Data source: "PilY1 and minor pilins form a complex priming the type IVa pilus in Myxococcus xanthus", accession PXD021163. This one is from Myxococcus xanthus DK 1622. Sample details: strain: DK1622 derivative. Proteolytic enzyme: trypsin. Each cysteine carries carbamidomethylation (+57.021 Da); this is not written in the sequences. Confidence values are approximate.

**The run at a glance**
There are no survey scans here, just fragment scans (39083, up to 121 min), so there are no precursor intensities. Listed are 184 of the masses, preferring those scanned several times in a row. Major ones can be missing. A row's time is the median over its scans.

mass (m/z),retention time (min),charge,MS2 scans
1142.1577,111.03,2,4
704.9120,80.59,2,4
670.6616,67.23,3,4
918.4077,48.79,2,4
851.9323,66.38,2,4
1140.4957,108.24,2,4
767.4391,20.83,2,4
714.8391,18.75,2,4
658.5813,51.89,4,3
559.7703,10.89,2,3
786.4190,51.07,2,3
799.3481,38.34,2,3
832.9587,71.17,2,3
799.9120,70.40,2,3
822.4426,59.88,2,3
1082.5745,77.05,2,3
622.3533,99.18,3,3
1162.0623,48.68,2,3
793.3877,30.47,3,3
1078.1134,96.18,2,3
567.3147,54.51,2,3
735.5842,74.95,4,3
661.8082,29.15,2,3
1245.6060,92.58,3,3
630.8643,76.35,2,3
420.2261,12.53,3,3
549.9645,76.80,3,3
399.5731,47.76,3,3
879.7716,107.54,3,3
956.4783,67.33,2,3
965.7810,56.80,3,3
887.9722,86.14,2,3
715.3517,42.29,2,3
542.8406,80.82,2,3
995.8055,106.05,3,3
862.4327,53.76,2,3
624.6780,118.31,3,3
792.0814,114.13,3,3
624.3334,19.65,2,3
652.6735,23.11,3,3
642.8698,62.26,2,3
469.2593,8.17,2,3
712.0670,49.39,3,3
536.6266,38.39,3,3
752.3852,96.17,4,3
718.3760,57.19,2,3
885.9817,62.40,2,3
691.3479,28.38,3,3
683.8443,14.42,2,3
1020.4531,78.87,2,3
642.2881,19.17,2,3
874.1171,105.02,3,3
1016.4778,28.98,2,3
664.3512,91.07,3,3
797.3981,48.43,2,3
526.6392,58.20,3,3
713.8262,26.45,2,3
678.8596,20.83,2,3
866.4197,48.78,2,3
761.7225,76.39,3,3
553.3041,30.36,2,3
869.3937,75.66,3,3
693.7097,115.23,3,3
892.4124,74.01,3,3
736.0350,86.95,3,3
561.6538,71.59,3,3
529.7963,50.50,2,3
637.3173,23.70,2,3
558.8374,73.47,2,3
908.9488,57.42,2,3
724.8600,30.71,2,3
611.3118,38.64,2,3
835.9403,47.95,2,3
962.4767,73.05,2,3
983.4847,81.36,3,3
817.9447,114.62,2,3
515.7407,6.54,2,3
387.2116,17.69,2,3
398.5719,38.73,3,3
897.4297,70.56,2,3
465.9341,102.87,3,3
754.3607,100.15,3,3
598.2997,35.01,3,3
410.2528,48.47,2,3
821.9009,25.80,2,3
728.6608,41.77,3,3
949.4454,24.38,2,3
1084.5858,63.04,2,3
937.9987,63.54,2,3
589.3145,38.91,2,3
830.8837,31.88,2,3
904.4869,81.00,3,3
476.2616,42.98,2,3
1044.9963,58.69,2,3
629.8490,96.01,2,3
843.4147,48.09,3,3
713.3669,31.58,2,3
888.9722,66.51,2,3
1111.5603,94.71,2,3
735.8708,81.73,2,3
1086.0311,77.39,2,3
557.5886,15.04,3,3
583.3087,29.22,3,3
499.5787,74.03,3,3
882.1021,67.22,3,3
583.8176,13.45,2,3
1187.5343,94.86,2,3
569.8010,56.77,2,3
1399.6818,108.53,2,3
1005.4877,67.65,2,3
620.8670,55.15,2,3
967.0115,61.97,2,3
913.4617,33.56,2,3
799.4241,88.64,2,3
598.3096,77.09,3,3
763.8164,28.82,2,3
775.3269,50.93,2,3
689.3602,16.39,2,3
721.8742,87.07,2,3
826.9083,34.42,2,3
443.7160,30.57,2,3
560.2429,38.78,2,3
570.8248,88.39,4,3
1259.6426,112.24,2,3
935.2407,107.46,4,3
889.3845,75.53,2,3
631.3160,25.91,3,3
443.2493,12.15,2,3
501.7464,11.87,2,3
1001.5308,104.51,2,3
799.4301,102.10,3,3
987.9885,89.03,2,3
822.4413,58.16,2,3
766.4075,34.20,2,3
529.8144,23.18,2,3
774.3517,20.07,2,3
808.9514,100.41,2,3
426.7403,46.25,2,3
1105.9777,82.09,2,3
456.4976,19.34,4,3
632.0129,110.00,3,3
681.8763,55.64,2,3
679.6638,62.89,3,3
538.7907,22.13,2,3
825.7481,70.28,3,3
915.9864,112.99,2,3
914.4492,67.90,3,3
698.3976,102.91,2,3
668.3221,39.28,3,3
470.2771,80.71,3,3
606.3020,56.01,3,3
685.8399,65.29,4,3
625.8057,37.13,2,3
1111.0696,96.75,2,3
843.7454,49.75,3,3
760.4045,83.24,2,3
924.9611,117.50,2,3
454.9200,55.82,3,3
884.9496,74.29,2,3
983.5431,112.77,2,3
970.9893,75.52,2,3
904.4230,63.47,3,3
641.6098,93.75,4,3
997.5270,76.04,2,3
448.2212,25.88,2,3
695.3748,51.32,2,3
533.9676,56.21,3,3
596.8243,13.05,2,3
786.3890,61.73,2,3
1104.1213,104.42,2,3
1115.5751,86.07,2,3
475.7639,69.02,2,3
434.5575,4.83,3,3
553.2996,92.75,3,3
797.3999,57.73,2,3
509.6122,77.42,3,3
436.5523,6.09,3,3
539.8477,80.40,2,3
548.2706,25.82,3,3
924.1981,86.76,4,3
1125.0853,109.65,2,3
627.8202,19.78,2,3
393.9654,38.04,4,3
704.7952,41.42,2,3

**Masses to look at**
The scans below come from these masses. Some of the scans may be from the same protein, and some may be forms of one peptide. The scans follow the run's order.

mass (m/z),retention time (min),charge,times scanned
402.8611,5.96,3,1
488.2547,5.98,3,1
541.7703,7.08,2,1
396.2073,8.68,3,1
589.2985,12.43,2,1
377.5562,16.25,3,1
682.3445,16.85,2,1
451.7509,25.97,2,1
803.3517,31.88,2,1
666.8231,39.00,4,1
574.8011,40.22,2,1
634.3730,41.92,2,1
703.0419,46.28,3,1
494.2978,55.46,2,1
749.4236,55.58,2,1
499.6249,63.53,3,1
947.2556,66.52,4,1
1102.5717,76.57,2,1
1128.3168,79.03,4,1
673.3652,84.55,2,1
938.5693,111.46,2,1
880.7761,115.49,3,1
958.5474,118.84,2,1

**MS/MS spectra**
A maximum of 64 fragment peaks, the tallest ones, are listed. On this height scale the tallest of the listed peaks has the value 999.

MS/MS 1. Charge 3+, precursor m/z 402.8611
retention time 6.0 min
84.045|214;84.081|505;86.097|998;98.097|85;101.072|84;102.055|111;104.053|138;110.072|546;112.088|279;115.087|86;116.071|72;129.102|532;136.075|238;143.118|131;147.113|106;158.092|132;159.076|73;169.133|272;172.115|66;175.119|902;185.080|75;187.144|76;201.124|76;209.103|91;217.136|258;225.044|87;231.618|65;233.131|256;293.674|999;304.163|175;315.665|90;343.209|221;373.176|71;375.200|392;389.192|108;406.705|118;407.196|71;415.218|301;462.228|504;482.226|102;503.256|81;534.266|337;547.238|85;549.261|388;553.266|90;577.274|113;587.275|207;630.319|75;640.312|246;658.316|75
ID: LDRDSASSAER [99%]
Protein: Replication restart protein PriA (priA, Q1DCD8)
Explained peaks: 175.119 y1+; 304.163 y2+; 375.200 y3+; 462.228 y4+; 231.618 y4++; 549.261 y5+; 547.238 y10++; 587.275 b5+; 658.316 b6+; 373.176 b7++; 158.092 y1-NH3+; 482.226 b4-H2O+; 640.312 b6-H2O+; 201.124 a2+; 630.319 a6+; 84.045 immonium E-H2O; 86.097 immonium L/I; 102.055 immonium E; 112.088 immonium R-NH3

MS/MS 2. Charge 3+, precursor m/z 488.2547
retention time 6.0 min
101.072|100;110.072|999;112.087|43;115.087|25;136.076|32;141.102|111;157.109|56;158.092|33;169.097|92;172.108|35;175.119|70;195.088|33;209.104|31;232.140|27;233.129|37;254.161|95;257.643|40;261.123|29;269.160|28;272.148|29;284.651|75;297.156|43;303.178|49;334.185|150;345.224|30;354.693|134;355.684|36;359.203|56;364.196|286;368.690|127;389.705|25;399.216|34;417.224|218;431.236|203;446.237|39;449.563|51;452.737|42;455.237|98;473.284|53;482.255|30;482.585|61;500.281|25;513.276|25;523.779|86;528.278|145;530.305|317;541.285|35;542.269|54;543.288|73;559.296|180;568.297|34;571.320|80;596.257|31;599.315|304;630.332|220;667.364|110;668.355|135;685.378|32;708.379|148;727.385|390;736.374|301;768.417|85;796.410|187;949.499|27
ID: RIEEAHPAQQAGR [99%]
Protein: Permease (MXAN_0696, Q1DEF9)
Explained peaks: 175.119 y1+; 232.140 y2+; 303.178 y3+; 431.236 y4+; 559.296 y5+; 630.332 y6+; 727.385 y7+; 364.196 y7++; 528.278 b4+; 599.315 b5+; 736.374 b6+; 368.690 b6++; 452.737 b8++; 157.109 y1-H2O+; 158.092 y1-NH3+; 542.269 y5-NH3+; 355.684 y7-NH3++; 500.281 a4+; 571.320 a5+; 708.379 a6+; 482.255 precursor-H2O+++; 482.585 precursor-NH3+++; 141.102 PA-CO internal; 169.097 PA internal; 209.104 AH internal; 297.156 PAQ internal; 101.072 immonium Q; 110.072 immonium H; 112.087 immonium R-NH3

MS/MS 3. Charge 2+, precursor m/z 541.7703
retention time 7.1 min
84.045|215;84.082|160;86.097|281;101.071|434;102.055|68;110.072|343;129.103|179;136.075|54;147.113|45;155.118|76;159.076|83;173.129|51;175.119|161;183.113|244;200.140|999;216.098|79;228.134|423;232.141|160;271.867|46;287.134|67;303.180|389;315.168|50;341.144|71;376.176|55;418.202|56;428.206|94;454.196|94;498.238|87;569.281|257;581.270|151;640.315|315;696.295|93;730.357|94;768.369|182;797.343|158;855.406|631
ID: NLSQAAHEGR [99%]
Protein: ClpA/B family protein (MXAN_4178, Q1D4S0)
Explained peaks: 175.119 y1+; 232.141 y2+; 498.238 y4+; 569.281 y5+; 640.315 y6+; 768.369 y7+; 855.406 y8+; 428.206 y8++; 228.134 b2+; 315.168 b3+; 376.176 y7-NH3++; 200.140 a2+; 216.098 SQ internal; 287.134 SQA internal; 84.045 immonium E-H2O; 86.097 immonium L/I; 101.071 immonium Q; 102.055 immonium E; 110.072 immonium H

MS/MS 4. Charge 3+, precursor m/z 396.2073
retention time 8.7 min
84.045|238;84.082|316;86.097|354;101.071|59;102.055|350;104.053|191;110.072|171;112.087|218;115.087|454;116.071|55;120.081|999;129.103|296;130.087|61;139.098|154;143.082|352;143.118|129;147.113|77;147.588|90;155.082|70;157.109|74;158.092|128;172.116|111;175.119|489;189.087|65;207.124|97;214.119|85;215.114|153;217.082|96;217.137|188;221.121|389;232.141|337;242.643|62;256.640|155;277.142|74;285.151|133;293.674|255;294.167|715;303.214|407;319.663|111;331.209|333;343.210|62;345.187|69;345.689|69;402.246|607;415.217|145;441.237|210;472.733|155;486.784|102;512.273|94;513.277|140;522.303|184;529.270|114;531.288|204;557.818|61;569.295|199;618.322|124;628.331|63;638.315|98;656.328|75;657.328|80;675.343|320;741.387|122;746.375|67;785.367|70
ID: RHFAGSEAVGR [99%]
Protein: Permease (MXAN_0696, Q1DEF9)
Explained peaks: 175.119 y1+; 232.141 y2+; 331.209 y3+; 402.246 y4+; 531.288 y5+; 618.322 y6+; 675.343 y7+; 746.375 y8+; 294.167 b2+; 147.588 b2++; 441.237 b3+; 221.121 b3++; 512.273 b4+; 256.640 b4++; 569.295 b5+; 285.151 b5++; 656.328 b6+; 785.367 b7+; 157.109 y1-H2O+; 158.092 y1-NH3+; 215.114 y2-NH3+; 513.277 y5-H2O+; 657.328 y7-H2O+; 277.142 b2-NH3+; 638.315 b6-H2O+; 319.663 b6-H2O++; 628.331 a6+; 189.087 SE-CO internal; 217.082 SE internal; 84.045 immonium E-H2O; 102.055 immonium E; 110.072 immonium H; 112.087 immonium R-NH3; 120.081 immonium F

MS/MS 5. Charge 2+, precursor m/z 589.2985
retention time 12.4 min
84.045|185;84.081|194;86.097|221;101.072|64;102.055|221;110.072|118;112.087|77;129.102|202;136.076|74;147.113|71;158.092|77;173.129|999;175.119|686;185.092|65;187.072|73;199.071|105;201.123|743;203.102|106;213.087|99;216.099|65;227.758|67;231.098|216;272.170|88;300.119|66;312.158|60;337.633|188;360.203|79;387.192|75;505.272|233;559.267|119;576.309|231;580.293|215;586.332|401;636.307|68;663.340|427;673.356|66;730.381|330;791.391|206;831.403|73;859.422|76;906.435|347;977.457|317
ID: SLADQSAGATTR [90%]
Protein: Methyl-accepting chemotaxis protein (MXAN_1414, Q1DCF2)
Explained peaks: 175.119 y1+; 505.272 y5+; 576.309 y6+; 663.340 y7+; 791.391 y8+; 906.435 y9+; 977.457 y10+; 201.123 b2+; 387.192 b4+; 158.092 y1-NH3+; 173.129 a2+; 580.293 precursor-H2O++; 185.092 TT-H2O internal; 187.072 AD internal; 203.102 TT internal; 216.099 QS internal; 84.045 immonium Q-NH3; 86.097 immonium L/I; 101.072 immonium Q; 112.087 immonium R-NH3

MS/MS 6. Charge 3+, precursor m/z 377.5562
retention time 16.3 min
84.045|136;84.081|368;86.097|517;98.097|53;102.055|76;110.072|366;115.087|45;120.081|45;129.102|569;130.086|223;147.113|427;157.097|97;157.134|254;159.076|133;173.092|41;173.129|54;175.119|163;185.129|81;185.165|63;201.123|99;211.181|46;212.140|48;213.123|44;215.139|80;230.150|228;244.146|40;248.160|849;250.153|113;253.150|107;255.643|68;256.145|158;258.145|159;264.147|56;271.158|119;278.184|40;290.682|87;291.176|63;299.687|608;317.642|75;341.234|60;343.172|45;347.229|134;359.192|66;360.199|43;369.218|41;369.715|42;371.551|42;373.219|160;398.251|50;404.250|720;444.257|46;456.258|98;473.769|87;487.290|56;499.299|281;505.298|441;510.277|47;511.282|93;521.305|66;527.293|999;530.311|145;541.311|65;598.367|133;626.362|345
ID: ALRGEVTGVTK [99%]
Protein: Small ribosomal subunit protein uS14B (rpsZ, Q1D762)
Explained peaks: 147.113 y1+; 248.160 y2+; 347.229 y3+; 404.250 y4+; 505.298 y5+; 253.150 y5++; 473.769 y9++; 530.311 y10++; 185.129 b2+; 398.251 b4+; 527.293 b5+; 264.147 b5++; 626.362 b6+; 129.102 y1-H2O+; 130.086 y1-NH3+; 230.150 y2-H2O+; 487.290 y5-H2O+; 244.146 y5-H2O++; 521.305 y10-H2O++; 157.134 a2+; 499.299 a5+; 598.367 a6+; 371.551 precursor-H2O+++; 157.097 GV internal; 159.076 TG internal; 173.129 VT-CO internal; 201.123 VT internal; 258.145 VTG internal; 343.172 RGE internal; 359.192 TGVT internal; 456.258 LRGE internal; 84.045 immonium E-H2O; 84.081 immonium K-NH3; 86.097 immonium L/I; 102.055 immonium E

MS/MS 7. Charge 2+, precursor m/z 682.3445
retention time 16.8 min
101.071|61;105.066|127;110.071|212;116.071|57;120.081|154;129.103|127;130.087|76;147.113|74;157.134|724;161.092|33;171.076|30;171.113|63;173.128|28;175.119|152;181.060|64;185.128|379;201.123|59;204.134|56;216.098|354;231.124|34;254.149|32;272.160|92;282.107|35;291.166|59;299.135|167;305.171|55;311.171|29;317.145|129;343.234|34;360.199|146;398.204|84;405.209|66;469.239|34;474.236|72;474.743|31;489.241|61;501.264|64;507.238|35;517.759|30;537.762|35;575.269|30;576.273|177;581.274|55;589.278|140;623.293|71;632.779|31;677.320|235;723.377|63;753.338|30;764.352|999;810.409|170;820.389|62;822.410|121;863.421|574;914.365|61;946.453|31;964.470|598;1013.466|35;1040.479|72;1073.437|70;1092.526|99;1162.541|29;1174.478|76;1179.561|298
ID: AISQTVSTSEGGAR [99%]
Protein: Methyl-accepting chemotaxis protein (MXAN_1414, Q1DCF2)
Explained peaks: 175.119 y1+; 360.199 y4+; 489.241 y5+; 576.273 y6+; 677.320 y7+; 764.352 y8+; 863.421 y9+; 964.470 y10+; 1092.526 y11+; 1179.561 y12+; 185.128 b2+; 272.160 b3+; 501.264 b5+; 946.453 y10-H2O+; 537.762 y11-H2O++; 1162.541 y12-NH3+; 581.274 y12-H2O++; 254.149 b3-H2O+; 157.134 a2+; 173.128 IS-CO internal; 201.123 IS internal; 216.098 SQ internal; 299.135 SQT-H2O internal; 317.145 SQT internal; 101.071 immonium Q

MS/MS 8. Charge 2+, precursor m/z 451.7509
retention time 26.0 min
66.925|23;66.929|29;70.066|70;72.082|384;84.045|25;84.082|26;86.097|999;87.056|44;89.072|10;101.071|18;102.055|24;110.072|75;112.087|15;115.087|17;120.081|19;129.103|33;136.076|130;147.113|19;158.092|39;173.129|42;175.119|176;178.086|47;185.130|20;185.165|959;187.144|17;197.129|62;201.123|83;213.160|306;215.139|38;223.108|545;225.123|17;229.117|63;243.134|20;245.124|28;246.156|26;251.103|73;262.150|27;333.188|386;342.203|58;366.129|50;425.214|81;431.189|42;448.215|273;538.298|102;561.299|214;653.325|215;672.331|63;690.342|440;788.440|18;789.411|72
ID: IVEGDTIR [95%]
Protein: NHL repeat protein (HNV28_11205, A0A7Y4IGN2)
Explained peaks: 175.119 y1+; 561.299 y5+; 690.342 y6+; 789.411 y7+; 213.160 b2+; 342.203 b3+; 158.092 y1-NH3+; 672.331 y6-H2O+; 185.165 a2+; 187.144 TI-CO internal; 197.129 TI-H2O internal; 201.123 VE-CO internal; 215.139 TI internal; 229.117 VE internal; 72.082 immonium V; 84.045 immonium E-H2O; 86.097 immonium L/I; 102.055 immonium E; 112.087 immonium R-NH3
Apparently also in the isolation window: SYDIYSR, 2+, precursor 452.21. Ions: 251.103 b2+; 262.150 y2+; 366.129 b3+; 425.214 y3+; 538.298 y4+; 653.325 y5+

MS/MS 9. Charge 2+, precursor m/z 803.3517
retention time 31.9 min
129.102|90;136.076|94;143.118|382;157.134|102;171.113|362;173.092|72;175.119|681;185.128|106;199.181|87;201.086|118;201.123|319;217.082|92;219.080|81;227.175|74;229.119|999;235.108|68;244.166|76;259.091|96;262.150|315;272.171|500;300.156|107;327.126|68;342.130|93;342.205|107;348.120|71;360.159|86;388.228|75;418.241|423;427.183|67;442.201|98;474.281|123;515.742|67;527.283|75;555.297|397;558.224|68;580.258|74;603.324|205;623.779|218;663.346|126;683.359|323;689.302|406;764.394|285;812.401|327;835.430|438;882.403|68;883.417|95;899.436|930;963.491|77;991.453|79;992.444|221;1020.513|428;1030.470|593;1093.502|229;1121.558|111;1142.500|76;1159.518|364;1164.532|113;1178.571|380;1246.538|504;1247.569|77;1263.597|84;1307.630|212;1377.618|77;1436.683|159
ID: LDMSEMSEQHGVSR [99%]
Protein: ClpA/B family protein (MXAN_4178, Q1D4S0)
Explained peaks: 175.119 y1+; 262.150 y2+; 418.241 y4+; 555.297 y5+; 683.359 y6+; 812.401 y7+; 899.436 y8+; 1030.470 y9+; 515.742 y9++; 1159.518 y10+; 580.258 y10++; 1246.538 y11+; 623.779 y11++; 689.302 y12++; 229.119 b2+; 360.159 b3+; 882.403 y8-NH3+; 1142.500 y10-NH3+; 558.224 b5-H2O+; 201.123 a2+; 217.082 SE internal; 219.080 MS internal; 348.120 MSE internal
Apparently also in the isolation window: AVEEGTGQATYEVPR, 2+, precursor 803.89. Ions: 171.113 b2+; 272.171 y2+; 300.156 b3+; 663.346 y5+; 764.394 y6+; 835.430 y7+; 963.491 y8+; 1020.513 y9+; 1121.558 y10+; 1307.630 y12+

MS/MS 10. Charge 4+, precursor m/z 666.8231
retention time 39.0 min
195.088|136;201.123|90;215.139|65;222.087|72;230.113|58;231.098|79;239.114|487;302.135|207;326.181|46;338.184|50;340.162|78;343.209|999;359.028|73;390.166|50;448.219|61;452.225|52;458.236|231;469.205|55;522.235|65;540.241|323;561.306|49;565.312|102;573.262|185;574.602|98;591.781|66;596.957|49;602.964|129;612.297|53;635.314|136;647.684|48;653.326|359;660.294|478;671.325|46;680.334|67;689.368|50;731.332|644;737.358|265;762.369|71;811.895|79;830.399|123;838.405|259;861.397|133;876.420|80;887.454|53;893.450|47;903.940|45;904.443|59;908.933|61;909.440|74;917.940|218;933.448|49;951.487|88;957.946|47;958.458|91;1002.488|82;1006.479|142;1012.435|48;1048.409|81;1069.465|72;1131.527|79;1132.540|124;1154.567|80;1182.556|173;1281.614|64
ID: THTEAIPYEVHRDDGLVASDDPAR [99%]
Protein: Acetyltransferase, GNAT family (MXAN_5465, Q1D165)
Explained peaks: 343.209 y3+; 458.236 y4+; 573.262 y5+; 660.294 y6+; 731.332 y7+; 830.399 y8+; 762.369 y14++; 811.895 y15++; 876.420 y16++; 957.946 y17++; 1006.479 y18++; 671.325 y18+++; 239.114 b2+; 340.162 b3+; 469.205 b4+; 540.241 b5+; 653.326 b6+; 861.397 b15++; 574.602 b15+++; 917.940 b16++; 612.297 b16+++; 326.181 y3-NH3+; 522.235 b5-H2O+; 635.314 b6-H2O+; 448.219 b8-H2O++; 908.933 b16-H2O++; 231.098 TE internal; 302.135 TEA internal; 390.166 PYE internal; 909.440 b16-H2O++ iso1

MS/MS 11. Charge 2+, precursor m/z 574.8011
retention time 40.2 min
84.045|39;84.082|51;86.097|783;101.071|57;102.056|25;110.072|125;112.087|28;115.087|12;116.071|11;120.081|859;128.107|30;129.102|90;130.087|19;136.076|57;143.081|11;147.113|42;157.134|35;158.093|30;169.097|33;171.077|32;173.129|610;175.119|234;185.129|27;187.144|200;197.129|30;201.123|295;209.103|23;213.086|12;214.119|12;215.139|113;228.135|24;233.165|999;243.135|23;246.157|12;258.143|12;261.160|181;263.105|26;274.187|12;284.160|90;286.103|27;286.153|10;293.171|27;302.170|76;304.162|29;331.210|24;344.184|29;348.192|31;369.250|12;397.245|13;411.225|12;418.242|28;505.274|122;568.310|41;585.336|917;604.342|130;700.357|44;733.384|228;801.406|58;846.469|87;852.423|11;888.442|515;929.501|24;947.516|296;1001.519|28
ID: FISTDPALER [99%]
Protein: ClpA/B family protein (MXAN_4178, Q1D4S0)
Explained peaks: 175.119 y1+; 304.162 y2+; 585.336 y5+; 293.171 y5++; 700.357 y6+; 801.406 y7+; 888.442 y8+; 1001.519 y9+; 261.160 b2+; 348.192 b3+; 158.093 y1-NH3+; 286.153 y2-H2O+; 568.310 y5-NH3+; 233.165 a2+; 157.134 AL-CO internal; 169.097 PA internal; 185.129 AL internal; 213.086 DP internal; 215.139 LE-CO internal; 243.135 LE internal; 411.225 PALE internal; 84.045 immonium E-H2O; 86.097 immonium L/I; 102.056 immonium E; 112.087 immonium R-NH3; 120.081 immonium F
Apparently also in the isolation window: TVTLEVSSGVR, 2+, precursor 574.32. Ions: 201.123 b2+; 274.187 y2+; 302.170 b3+; 331.210 y3+; 418.242 y4+; 505.274 y5+; 604.342 y6+; 733.384 y7+; 846.469 y8+; 947.516 y9+

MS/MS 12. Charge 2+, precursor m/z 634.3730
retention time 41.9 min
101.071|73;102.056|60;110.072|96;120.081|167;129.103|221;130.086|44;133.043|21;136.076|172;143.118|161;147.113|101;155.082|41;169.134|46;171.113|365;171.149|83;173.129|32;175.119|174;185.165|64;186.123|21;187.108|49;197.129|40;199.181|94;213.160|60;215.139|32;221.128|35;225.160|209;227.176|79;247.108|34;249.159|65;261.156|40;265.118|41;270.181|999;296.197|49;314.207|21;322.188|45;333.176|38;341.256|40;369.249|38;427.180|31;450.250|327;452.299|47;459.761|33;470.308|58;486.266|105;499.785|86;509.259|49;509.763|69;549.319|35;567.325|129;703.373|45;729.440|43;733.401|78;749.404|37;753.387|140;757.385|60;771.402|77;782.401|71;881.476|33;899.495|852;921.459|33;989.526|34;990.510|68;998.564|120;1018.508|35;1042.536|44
ID: VAVKLAGVPEER [35%]; else VVAKLAGVPEER [35%]
The peaks leave doubt about the order of one residue pair.
Explained peaks (top candidate): 175.119 y1+; 757.385 y7+; 998.564 y9+; 499.785 y9++; 549.319 y10++; 171.113 b2+; 270.181 b3+; 143.118 a2+; 341.256 VKL internal; 102.056 immonium E

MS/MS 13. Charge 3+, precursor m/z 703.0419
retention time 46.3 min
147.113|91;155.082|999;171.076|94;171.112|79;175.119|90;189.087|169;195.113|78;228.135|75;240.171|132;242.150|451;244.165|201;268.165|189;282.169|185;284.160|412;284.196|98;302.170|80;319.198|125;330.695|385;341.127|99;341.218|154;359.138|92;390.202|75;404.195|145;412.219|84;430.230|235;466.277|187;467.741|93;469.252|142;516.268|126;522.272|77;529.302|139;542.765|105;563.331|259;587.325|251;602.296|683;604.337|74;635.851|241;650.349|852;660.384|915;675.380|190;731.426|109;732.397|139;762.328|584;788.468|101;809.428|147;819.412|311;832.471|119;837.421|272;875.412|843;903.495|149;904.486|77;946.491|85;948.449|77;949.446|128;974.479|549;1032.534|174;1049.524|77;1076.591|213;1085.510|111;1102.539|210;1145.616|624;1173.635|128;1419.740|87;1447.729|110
ID: SRPGAPPSSPPPFTAPPPPPR [99%]
Protein: ClpA/B family protein (MXAN_4178, Q1D4S0)
Explained peaks: 175.119 y1+; 466.277 y4+; 563.331 y5+; 282.169 y5++; 660.384 y6+; 330.695 y6++; 731.426 y7+; 832.471 y8+; 1076.591 y10+; 1173.635 y11+; 587.325 y11++; 635.851 y12++; 469.252 b5+; 837.421 b9+; 467.741 b10++; 516.268 b11++; 1447.729 b15+; 819.412 b9-H2O+; 809.428 a9+; 1419.740 a15+
Apparently also in the isolation window: STLQVLCPTCPK, 2+, precursor 702.35. Ions: 147.113 y1+; 189.087 b2+; 244.165 y2+; 302.170 b3+; 404.195 y3+; 430.230 b4+; 529.302 b5+; 602.296 y5+; 762.328 y6+; 875.412 y7+; 974.479 y8+; 1102.539 y9+

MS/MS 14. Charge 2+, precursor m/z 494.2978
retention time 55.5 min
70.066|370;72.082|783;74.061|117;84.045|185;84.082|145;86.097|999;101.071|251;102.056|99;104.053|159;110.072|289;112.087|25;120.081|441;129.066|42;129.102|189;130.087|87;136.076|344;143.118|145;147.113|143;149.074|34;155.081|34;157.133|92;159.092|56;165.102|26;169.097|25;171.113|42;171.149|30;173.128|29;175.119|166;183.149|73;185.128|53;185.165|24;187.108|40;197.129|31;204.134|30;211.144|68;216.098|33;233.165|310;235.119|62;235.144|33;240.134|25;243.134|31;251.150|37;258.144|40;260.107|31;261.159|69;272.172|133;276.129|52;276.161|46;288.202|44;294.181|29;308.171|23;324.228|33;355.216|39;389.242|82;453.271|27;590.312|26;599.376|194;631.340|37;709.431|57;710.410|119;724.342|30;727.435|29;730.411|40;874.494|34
ID: LFQPILEK [99%]
Protein: Permease (MXAN_0696, Q1DEF9)
Explained peaks: 147.113 y1+; 389.242 y3+; 599.376 y5+; 727.435 y6+; 261.159 b2+; 129.102 y1-H2O+; 130.087 y1-NH3+; 258.144 y2-H2O+; 709.431 y6-H2O+; 710.410 y6-NH3+; 355.216 y6-H2O++; 233.165 a2+; 183.149 PI-CO internal; 211.144 PI internal; 243.134 LE internal; 324.228 PIL internal; 453.271 PILE internal; 70.066 immonium P; 84.045 immonium E-H2O; 84.082 immonium K-NH3; 86.097 immonium L/I; 101.071 immonium Q; 102.056 immonium E; 120.081 immonium F

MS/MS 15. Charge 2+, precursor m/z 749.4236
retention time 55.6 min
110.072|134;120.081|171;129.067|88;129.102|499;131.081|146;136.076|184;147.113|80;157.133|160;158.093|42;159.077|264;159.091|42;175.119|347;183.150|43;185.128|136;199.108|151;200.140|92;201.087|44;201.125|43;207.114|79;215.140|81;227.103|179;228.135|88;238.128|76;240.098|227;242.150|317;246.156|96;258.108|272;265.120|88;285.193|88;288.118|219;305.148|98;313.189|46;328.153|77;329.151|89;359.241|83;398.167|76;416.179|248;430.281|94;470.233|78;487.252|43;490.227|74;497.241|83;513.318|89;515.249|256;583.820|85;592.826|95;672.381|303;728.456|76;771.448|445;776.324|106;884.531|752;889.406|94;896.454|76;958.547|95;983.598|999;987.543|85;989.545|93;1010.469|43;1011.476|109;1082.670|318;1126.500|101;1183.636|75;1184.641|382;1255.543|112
ID: SAEQVVIVNQALAR [99%]
Protein: Permease (MXAN_0696, Q1DEF9)
Explained peaks: 175.119 y1+; 246.156 y2+; 359.241 y3+; 430.281 y4+; 672.381 y6+; 771.448 y7+; 884.531 y8+; 983.598 y9+; 1082.670 y10+; 159.077 b2+; 288.118 b3+; 416.179 b4+; 515.249 b5+; 158.093 y1-NH3+; 398.167 b4-H2O+; 497.241 b5-H2O+; 131.081 a2+; 487.252 a5+; 157.133 AL-CO internal; 185.128 AL internal; 200.140 QV-CO internal; 201.087 AE internal; 228.135 QV internal; 240.098 EQ-H2O internal; 258.108 EQ internal; 313.189 QAL internal

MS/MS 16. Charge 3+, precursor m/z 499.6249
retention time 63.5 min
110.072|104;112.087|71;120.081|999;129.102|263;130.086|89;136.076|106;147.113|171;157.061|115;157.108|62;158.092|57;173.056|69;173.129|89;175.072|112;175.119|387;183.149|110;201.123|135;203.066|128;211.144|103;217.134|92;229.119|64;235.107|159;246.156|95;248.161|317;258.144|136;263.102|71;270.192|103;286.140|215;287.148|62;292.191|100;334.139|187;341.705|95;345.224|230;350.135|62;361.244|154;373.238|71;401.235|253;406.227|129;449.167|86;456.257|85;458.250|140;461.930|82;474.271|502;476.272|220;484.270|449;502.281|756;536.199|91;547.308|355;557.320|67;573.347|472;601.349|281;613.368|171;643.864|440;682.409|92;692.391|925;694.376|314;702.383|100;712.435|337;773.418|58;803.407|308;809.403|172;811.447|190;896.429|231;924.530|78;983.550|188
ID: LPFRPLAEVEVAR [99%]
Protein: ClpA/B family protein (MXAN_4178, Q1D4S0)
Explained peaks: 175.119 y1+; 246.156 y2+; 345.224 y3+; 474.271 y4+; 702.383 y6+; 773.418 y7+; 983.550 y9+; 643.864 y11++; 692.391 y12++; 461.930 y12+++; 211.144 b2+; 924.530 b8+; 157.108 y1-H2O+; 158.092 y1-NH3+; 456.257 y4-H2O+; 183.149 a2+; 112.087 immonium R-NH3; 120.081 immonium F
Apparently also in the isolation window: RLMTVSDFADITK, 3+, precursor 499.60. Ions: 147.113 y1+; 248.161 y2+; 270.192 b2+; 361.244 y3+; 401.235 b3+; 476.272 y4+; 502.281 b4+; 547.308 y5+; 601.349 b5+; 694.376 y6+; 803.407 b7+; 809.403 y7+

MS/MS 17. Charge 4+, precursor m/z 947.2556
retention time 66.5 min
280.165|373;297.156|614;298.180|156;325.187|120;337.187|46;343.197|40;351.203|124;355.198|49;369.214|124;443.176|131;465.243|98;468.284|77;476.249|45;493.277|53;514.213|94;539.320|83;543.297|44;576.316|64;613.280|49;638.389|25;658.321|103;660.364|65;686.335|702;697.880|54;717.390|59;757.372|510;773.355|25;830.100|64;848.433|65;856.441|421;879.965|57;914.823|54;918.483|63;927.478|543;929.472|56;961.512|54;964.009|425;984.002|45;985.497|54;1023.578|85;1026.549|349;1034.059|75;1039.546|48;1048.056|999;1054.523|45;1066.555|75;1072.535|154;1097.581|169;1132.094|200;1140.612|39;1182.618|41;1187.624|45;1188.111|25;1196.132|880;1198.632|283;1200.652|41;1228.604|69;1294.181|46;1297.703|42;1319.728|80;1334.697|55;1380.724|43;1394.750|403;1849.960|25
ID: KMPSVN[Deamidated]DVLSPPPRPAAPAPAPAQPVTAVAVAPSEEPK selected as M+1 [90%]
Protein: TIGR04563 family protein (MXAN_4362, Q1D488)
Explained peaks: 686.335 y6+; 757.372 y7+; 856.441 y8+; 927.478 y9+; 1026.549 y10+; 1097.581 y11+; 1198.632 y12+; 1297.703 y13+; 1394.750 y14+; 697.880 y14++; 543.297 b5+; 658.321 b6+; 773.355 b7+; 985.497 b9+; 1072.535 b10+; 879.965 b17++; 964.009 b19++; 1048.056 b21++; 1132.094 b23++; 1196.132 b24++; 830.100 b25+++; 1294.181 b26++; 355.198 y3-H2O+; 1054.523 b10-H2O+; 1039.546 b21-NH3++; 1187.624 b24-NH3++; 297.156 PAQ internal; 325.187 QPV internal; 337.187 PAAP internal; 343.197 TAVA internal; 369.214 PVTA internal; 443.176 PSEE internal; 465.243 PAPAQ internal; 468.284 PVTAV internal; 493.277 PAQPV internal; 514.213 PSVN[Deamidated]D internal; 539.320 PVTAVA internal; 613.280 PSVN[Deamidated]DV internal

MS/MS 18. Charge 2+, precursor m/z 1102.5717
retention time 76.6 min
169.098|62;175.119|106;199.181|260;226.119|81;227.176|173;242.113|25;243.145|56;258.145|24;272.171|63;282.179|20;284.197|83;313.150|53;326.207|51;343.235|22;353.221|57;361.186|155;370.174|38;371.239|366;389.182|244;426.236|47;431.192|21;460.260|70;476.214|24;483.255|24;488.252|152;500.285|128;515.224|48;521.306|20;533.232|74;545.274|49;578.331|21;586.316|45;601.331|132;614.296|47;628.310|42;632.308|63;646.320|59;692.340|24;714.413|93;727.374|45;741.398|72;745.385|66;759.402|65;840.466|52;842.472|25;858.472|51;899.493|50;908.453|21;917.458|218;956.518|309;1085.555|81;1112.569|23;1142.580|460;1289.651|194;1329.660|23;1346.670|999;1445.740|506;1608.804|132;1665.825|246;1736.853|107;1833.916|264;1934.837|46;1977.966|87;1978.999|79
ID: LIGSPAGYVGFGEGGQLTEPVR [99%]
Protein: ClpA/B family protein (MXAN_4178, Q1D4S0)
Explained peaks: 175.119 y1+; 371.239 y3+; 500.285 y4+; 601.331 y5+; 714.413 y6+; 842.472 y7+; 899.493 y8+; 956.518 y9+; 1085.555 y10+; 1142.580 y11+; 1289.651 y12+; 1346.670 y13+; 1445.740 y14+; 1608.804 y15+; 1665.825 y16+; 1736.853 y17+; 917.458 y18++; 1977.966 y20+; 227.176 b2+; 284.197 b3+; 759.402 b8+; 858.472 b9+; 1833.916 b19+; 483.255 y4-NH3+; 908.453 y18-H2O++; 353.221 b4-H2O+; 521.306 b6-H2O+; 578.331 b7-H2O+; 741.398 b8-H2O+; 840.466 b9-H2O+; 199.181 a2+; 169.098 PA internal; 226.119 PAG internal; 242.113 GSP internal; 258.145 IGS internal; 313.150 GSPA internal; 361.186 VGFG internal; 389.182 PAGY internal; 488.252 PAGYV internal; 545.274 PAGYVG internal

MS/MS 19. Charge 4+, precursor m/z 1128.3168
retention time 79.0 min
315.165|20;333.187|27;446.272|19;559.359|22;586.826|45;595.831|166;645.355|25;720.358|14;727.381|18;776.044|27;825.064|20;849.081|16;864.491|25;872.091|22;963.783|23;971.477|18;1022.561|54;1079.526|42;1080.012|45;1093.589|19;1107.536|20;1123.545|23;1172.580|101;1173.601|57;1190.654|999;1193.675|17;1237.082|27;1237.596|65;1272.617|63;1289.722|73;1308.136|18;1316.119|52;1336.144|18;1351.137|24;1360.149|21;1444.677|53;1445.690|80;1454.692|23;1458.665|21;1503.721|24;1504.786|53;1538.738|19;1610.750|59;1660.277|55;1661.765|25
ID: not identified

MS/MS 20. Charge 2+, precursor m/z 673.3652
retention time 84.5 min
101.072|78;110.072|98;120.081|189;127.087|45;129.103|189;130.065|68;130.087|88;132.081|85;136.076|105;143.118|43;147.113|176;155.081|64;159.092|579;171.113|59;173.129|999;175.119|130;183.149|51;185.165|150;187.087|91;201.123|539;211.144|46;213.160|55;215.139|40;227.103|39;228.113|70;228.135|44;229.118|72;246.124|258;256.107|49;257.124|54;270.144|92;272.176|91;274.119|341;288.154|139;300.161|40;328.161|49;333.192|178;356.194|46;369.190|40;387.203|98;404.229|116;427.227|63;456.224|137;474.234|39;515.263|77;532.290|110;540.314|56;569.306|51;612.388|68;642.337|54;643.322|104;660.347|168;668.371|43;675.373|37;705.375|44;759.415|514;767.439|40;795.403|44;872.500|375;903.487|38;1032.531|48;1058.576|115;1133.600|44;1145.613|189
ID: SLSWIVQQAWK [99%]
Protein: TIGR04563 family protein (MXAN_4362, Q1D488)
Explained peaks: 147.113 y1+; 333.192 y2+; 404.229 y3+; 532.290 y4+; 660.347 y5+; 759.415 y6+; 872.500 y7+; 1058.576 y8+; 1145.613 y9+; 201.123 b2+; 288.154 b3+; 474.234 b4+; 129.103 y1-H2O+; 130.087 y1-NH3+; 387.203 y3-NH3+; 515.263 y4-NH3+; 643.322 y5-NH3+; 270.144 b3-H2O+; 456.224 b4-H2O+; 569.306 b5-H2O+; 668.371 b6-H2O+; 173.129 a2+; 185.165 IV-CO internal; 213.160 IV internal; 228.135 VQ internal; 246.124 SW-CO internal; 256.107 SW-H2O internal; 257.124 QQ internal; 274.119 SW internal; 328.161 QQA internal; 356.194 VQQ internal; 427.227 VQQA internal; 101.072 immonium Q; 159.092 immonium W

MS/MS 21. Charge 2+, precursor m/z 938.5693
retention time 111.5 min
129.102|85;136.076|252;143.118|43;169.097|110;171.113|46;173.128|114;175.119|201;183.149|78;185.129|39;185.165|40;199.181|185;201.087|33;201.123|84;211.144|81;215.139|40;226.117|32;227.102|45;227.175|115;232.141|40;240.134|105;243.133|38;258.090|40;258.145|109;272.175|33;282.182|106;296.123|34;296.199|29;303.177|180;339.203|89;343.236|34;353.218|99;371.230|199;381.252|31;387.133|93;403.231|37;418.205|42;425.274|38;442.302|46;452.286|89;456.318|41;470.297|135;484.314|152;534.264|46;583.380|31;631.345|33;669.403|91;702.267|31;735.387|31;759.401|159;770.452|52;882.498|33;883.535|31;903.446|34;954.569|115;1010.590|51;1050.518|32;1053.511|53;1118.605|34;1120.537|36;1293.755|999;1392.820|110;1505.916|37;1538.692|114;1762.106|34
ID: GSLILVPEIALTPQLVGR [99%]
Protein: Replication restart protein PriA (priA, Q1DCD8)
Explained peaks: 175.119 y1+; 232.141 y2+; 669.403 y6+; 770.452 y7+; 883.535 y8+; 954.569 y9+; 1293.755 y12+; 1392.820 y13+; 1505.916 y14+; 258.145 b3+; 371.230 b4+; 484.314 b5+; 583.380 b6+; 240.134 b3-H2O+; 353.218 b4-H2O+; 343.236 a4+; 456.318 a5+; 173.128 SL-CO internal; 185.129 IA internal; 199.181 LI-CO internal; 201.123 SL internal; 215.139 LT internal; 226.117 PQ internal; 227.102 PE internal; 227.175 LI internal; 243.133 EI internal; 339.203 PQL internal

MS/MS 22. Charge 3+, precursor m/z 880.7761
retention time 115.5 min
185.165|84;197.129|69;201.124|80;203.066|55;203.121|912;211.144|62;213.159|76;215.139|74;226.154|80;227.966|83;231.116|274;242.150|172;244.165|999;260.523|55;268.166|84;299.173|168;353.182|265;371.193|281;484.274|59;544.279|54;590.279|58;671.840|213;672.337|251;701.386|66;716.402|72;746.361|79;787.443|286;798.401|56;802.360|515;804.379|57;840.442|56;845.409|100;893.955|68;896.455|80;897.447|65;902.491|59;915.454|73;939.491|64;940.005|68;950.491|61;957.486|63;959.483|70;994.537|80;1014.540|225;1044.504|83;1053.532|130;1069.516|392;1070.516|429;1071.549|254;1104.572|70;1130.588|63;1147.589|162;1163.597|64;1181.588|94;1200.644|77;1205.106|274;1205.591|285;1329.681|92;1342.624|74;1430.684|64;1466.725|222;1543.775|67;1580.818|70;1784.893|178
ID: MVDSTDLAQVLHEANDIAQSVVQR selected as M+1 [90%]
Protein: ClpA/B family protein (MXAN_4178, Q1D4S0)
Explained peaks: 716.402 y6+; 787.443 y7+; 1200.644 y11+; 1329.681 y12+; 1466.725 y13+; 939.491 y17++; 1053.532 y19++; 1147.589 y21++; 1205.106 y22++; 231.116 b2+; 804.379 b15-NH3++; 203.121 a2+; 299.173 AQV internal

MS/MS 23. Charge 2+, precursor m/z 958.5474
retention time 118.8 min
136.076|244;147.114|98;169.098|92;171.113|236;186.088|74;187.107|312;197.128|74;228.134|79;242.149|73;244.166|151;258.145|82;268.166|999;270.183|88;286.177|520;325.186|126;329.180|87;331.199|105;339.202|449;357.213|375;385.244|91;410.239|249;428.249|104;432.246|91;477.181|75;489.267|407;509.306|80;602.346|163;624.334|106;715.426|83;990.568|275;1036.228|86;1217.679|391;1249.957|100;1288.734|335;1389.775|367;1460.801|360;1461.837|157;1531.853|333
ID: VSVVAATANLFQLLGTSPK [99%]
Protein: Permease (MXAN_0696, Q1DEF9)
Explained peaks: 147.114 y1+; 244.166 y2+; 331.199 y3+; 432.246 y4+; 489.267 y5+; 602.346 y6+; 715.426 y7+; 990.568 y9+; 1217.679 y11+; 1288.734 y12+; 1389.775 y13+; 1460.801 y14+; 1531.853 y15+; 187.107 b2+; 286.177 b3+; 385.244 b4+; 169.098 b2-H2O+; 268.166 b3-H2O+; 509.306 b6-H2O+; 171.113 VA internal; 186.088 AN internal; 228.134 NL internal; 242.149 QL internal; 270.183 VVA internal; 357.213 SVVA internal

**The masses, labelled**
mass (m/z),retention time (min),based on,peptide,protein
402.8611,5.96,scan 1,LDRDSASSAER,priA
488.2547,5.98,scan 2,RIEEAHPAQQAGR,Permease (Q1DEF9)
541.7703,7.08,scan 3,NLSQAAHEGR,ClpA/B family protein (Q1D4S0)
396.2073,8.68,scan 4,RHFAGSEAVGR,Permease (Q1DEF9)
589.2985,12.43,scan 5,SLADQSAGATTR,Methyl-accepting chemotaxis protein (Q1DCF2)
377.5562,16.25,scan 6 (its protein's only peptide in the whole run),ALRGEVTGVTK,rpsZ (rests on one peptide)
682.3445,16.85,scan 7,AISQTVSTSEGGAR,Methyl-accepting chemotaxis protein (Q1DCF2)
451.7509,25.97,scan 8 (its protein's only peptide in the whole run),IVEGDTIR,NHL repeat protein (A0A7Y4IGN2) (rests on one peptide)
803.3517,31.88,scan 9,LDMSEMSEQHGVSR,ClpA/B family protein (Q1D4S0)
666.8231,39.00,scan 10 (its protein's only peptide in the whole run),THTEAIPYEVHRDDGLVASDDPAR,"Acetyltransferase, GNAT family (Q1D165) (rests on one peptide)"
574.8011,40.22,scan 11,FISTDPALER,ClpA/B family protein (Q1D4S0)
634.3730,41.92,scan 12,VAVKLAGVPEER (only a guess),-
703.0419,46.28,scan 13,SRPGAPPSSPPPFTAPPPPPR,ClpA/B family protein (Q1D4S0)
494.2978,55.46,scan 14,LFQPILEK,Permease (Q1DEF9)
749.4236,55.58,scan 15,SAEQVVIVNQALAR,Permease (Q1DEF9)
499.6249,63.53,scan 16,LPFRPLAEVEVAR,ClpA/B family protein (Q1D4S0)
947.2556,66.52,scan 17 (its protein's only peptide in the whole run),KMPSVN[Deamidated]DVLSPPPRPAAPAPAPAQPVTAVAVAPSEEPK selected as M+1,TIGR04563 family protein (Q1D488) (rests on one peptide)
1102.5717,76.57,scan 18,LIGSPAGYVGFGEGGQLTEPVR,ClpA/B family protein (Q1D4S0)
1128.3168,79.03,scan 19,unknown,-
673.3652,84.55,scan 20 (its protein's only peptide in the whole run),SLSWIVQQAWK,TIGR04563 family protein (Q1D488) (rests on one peptide)
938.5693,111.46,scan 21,GSLILVPEIALTPQLVGR,priA
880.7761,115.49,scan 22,MVDSTDLAQVLHEANDIAQSVVQR selected as M+1,ClpA/B family protein (Q1D4S0)
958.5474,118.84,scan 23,VSVVAATANLFQLLGTSPK,Permease (Q1DEF9)

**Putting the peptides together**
- Scans 1 and 21: 2 peptides of Replication restart protein PriA (priA, Q1DCD8). These scans cover residues 303-320 and 573-583 of its 795 residues.
- Scans 2, 4, 14, 15 and 23: 5 peptides of Permease (MXAN_0696, Q1DEF9). These scans cover residues 121-139, 250-262, 487-494 and 567-591 of its 815 residues.
- Scans 3, 9, 11, 13, 16, 18 and 22: 7 peptides of ClpA/B family protein (MXAN_4178, Q1D4S0). These scans cover residues 1-24, 172-192, 263-272, 417-426, 604-639 and 740-752 of its 839 residues.
- Scans 5 and 7: 2 peptides of Methyl-accepting chemotaxis protein (MXAN_1414, Q1DCF2). These scans cover residues 483-494 and 505-518 of its 609 residues.
- Scans 17 and 20: 2 peptides of TIGR04563 family protein (MXAN_4362, Q1D488). These scans cover residues 31-41 and 49-86 of its 86 residues.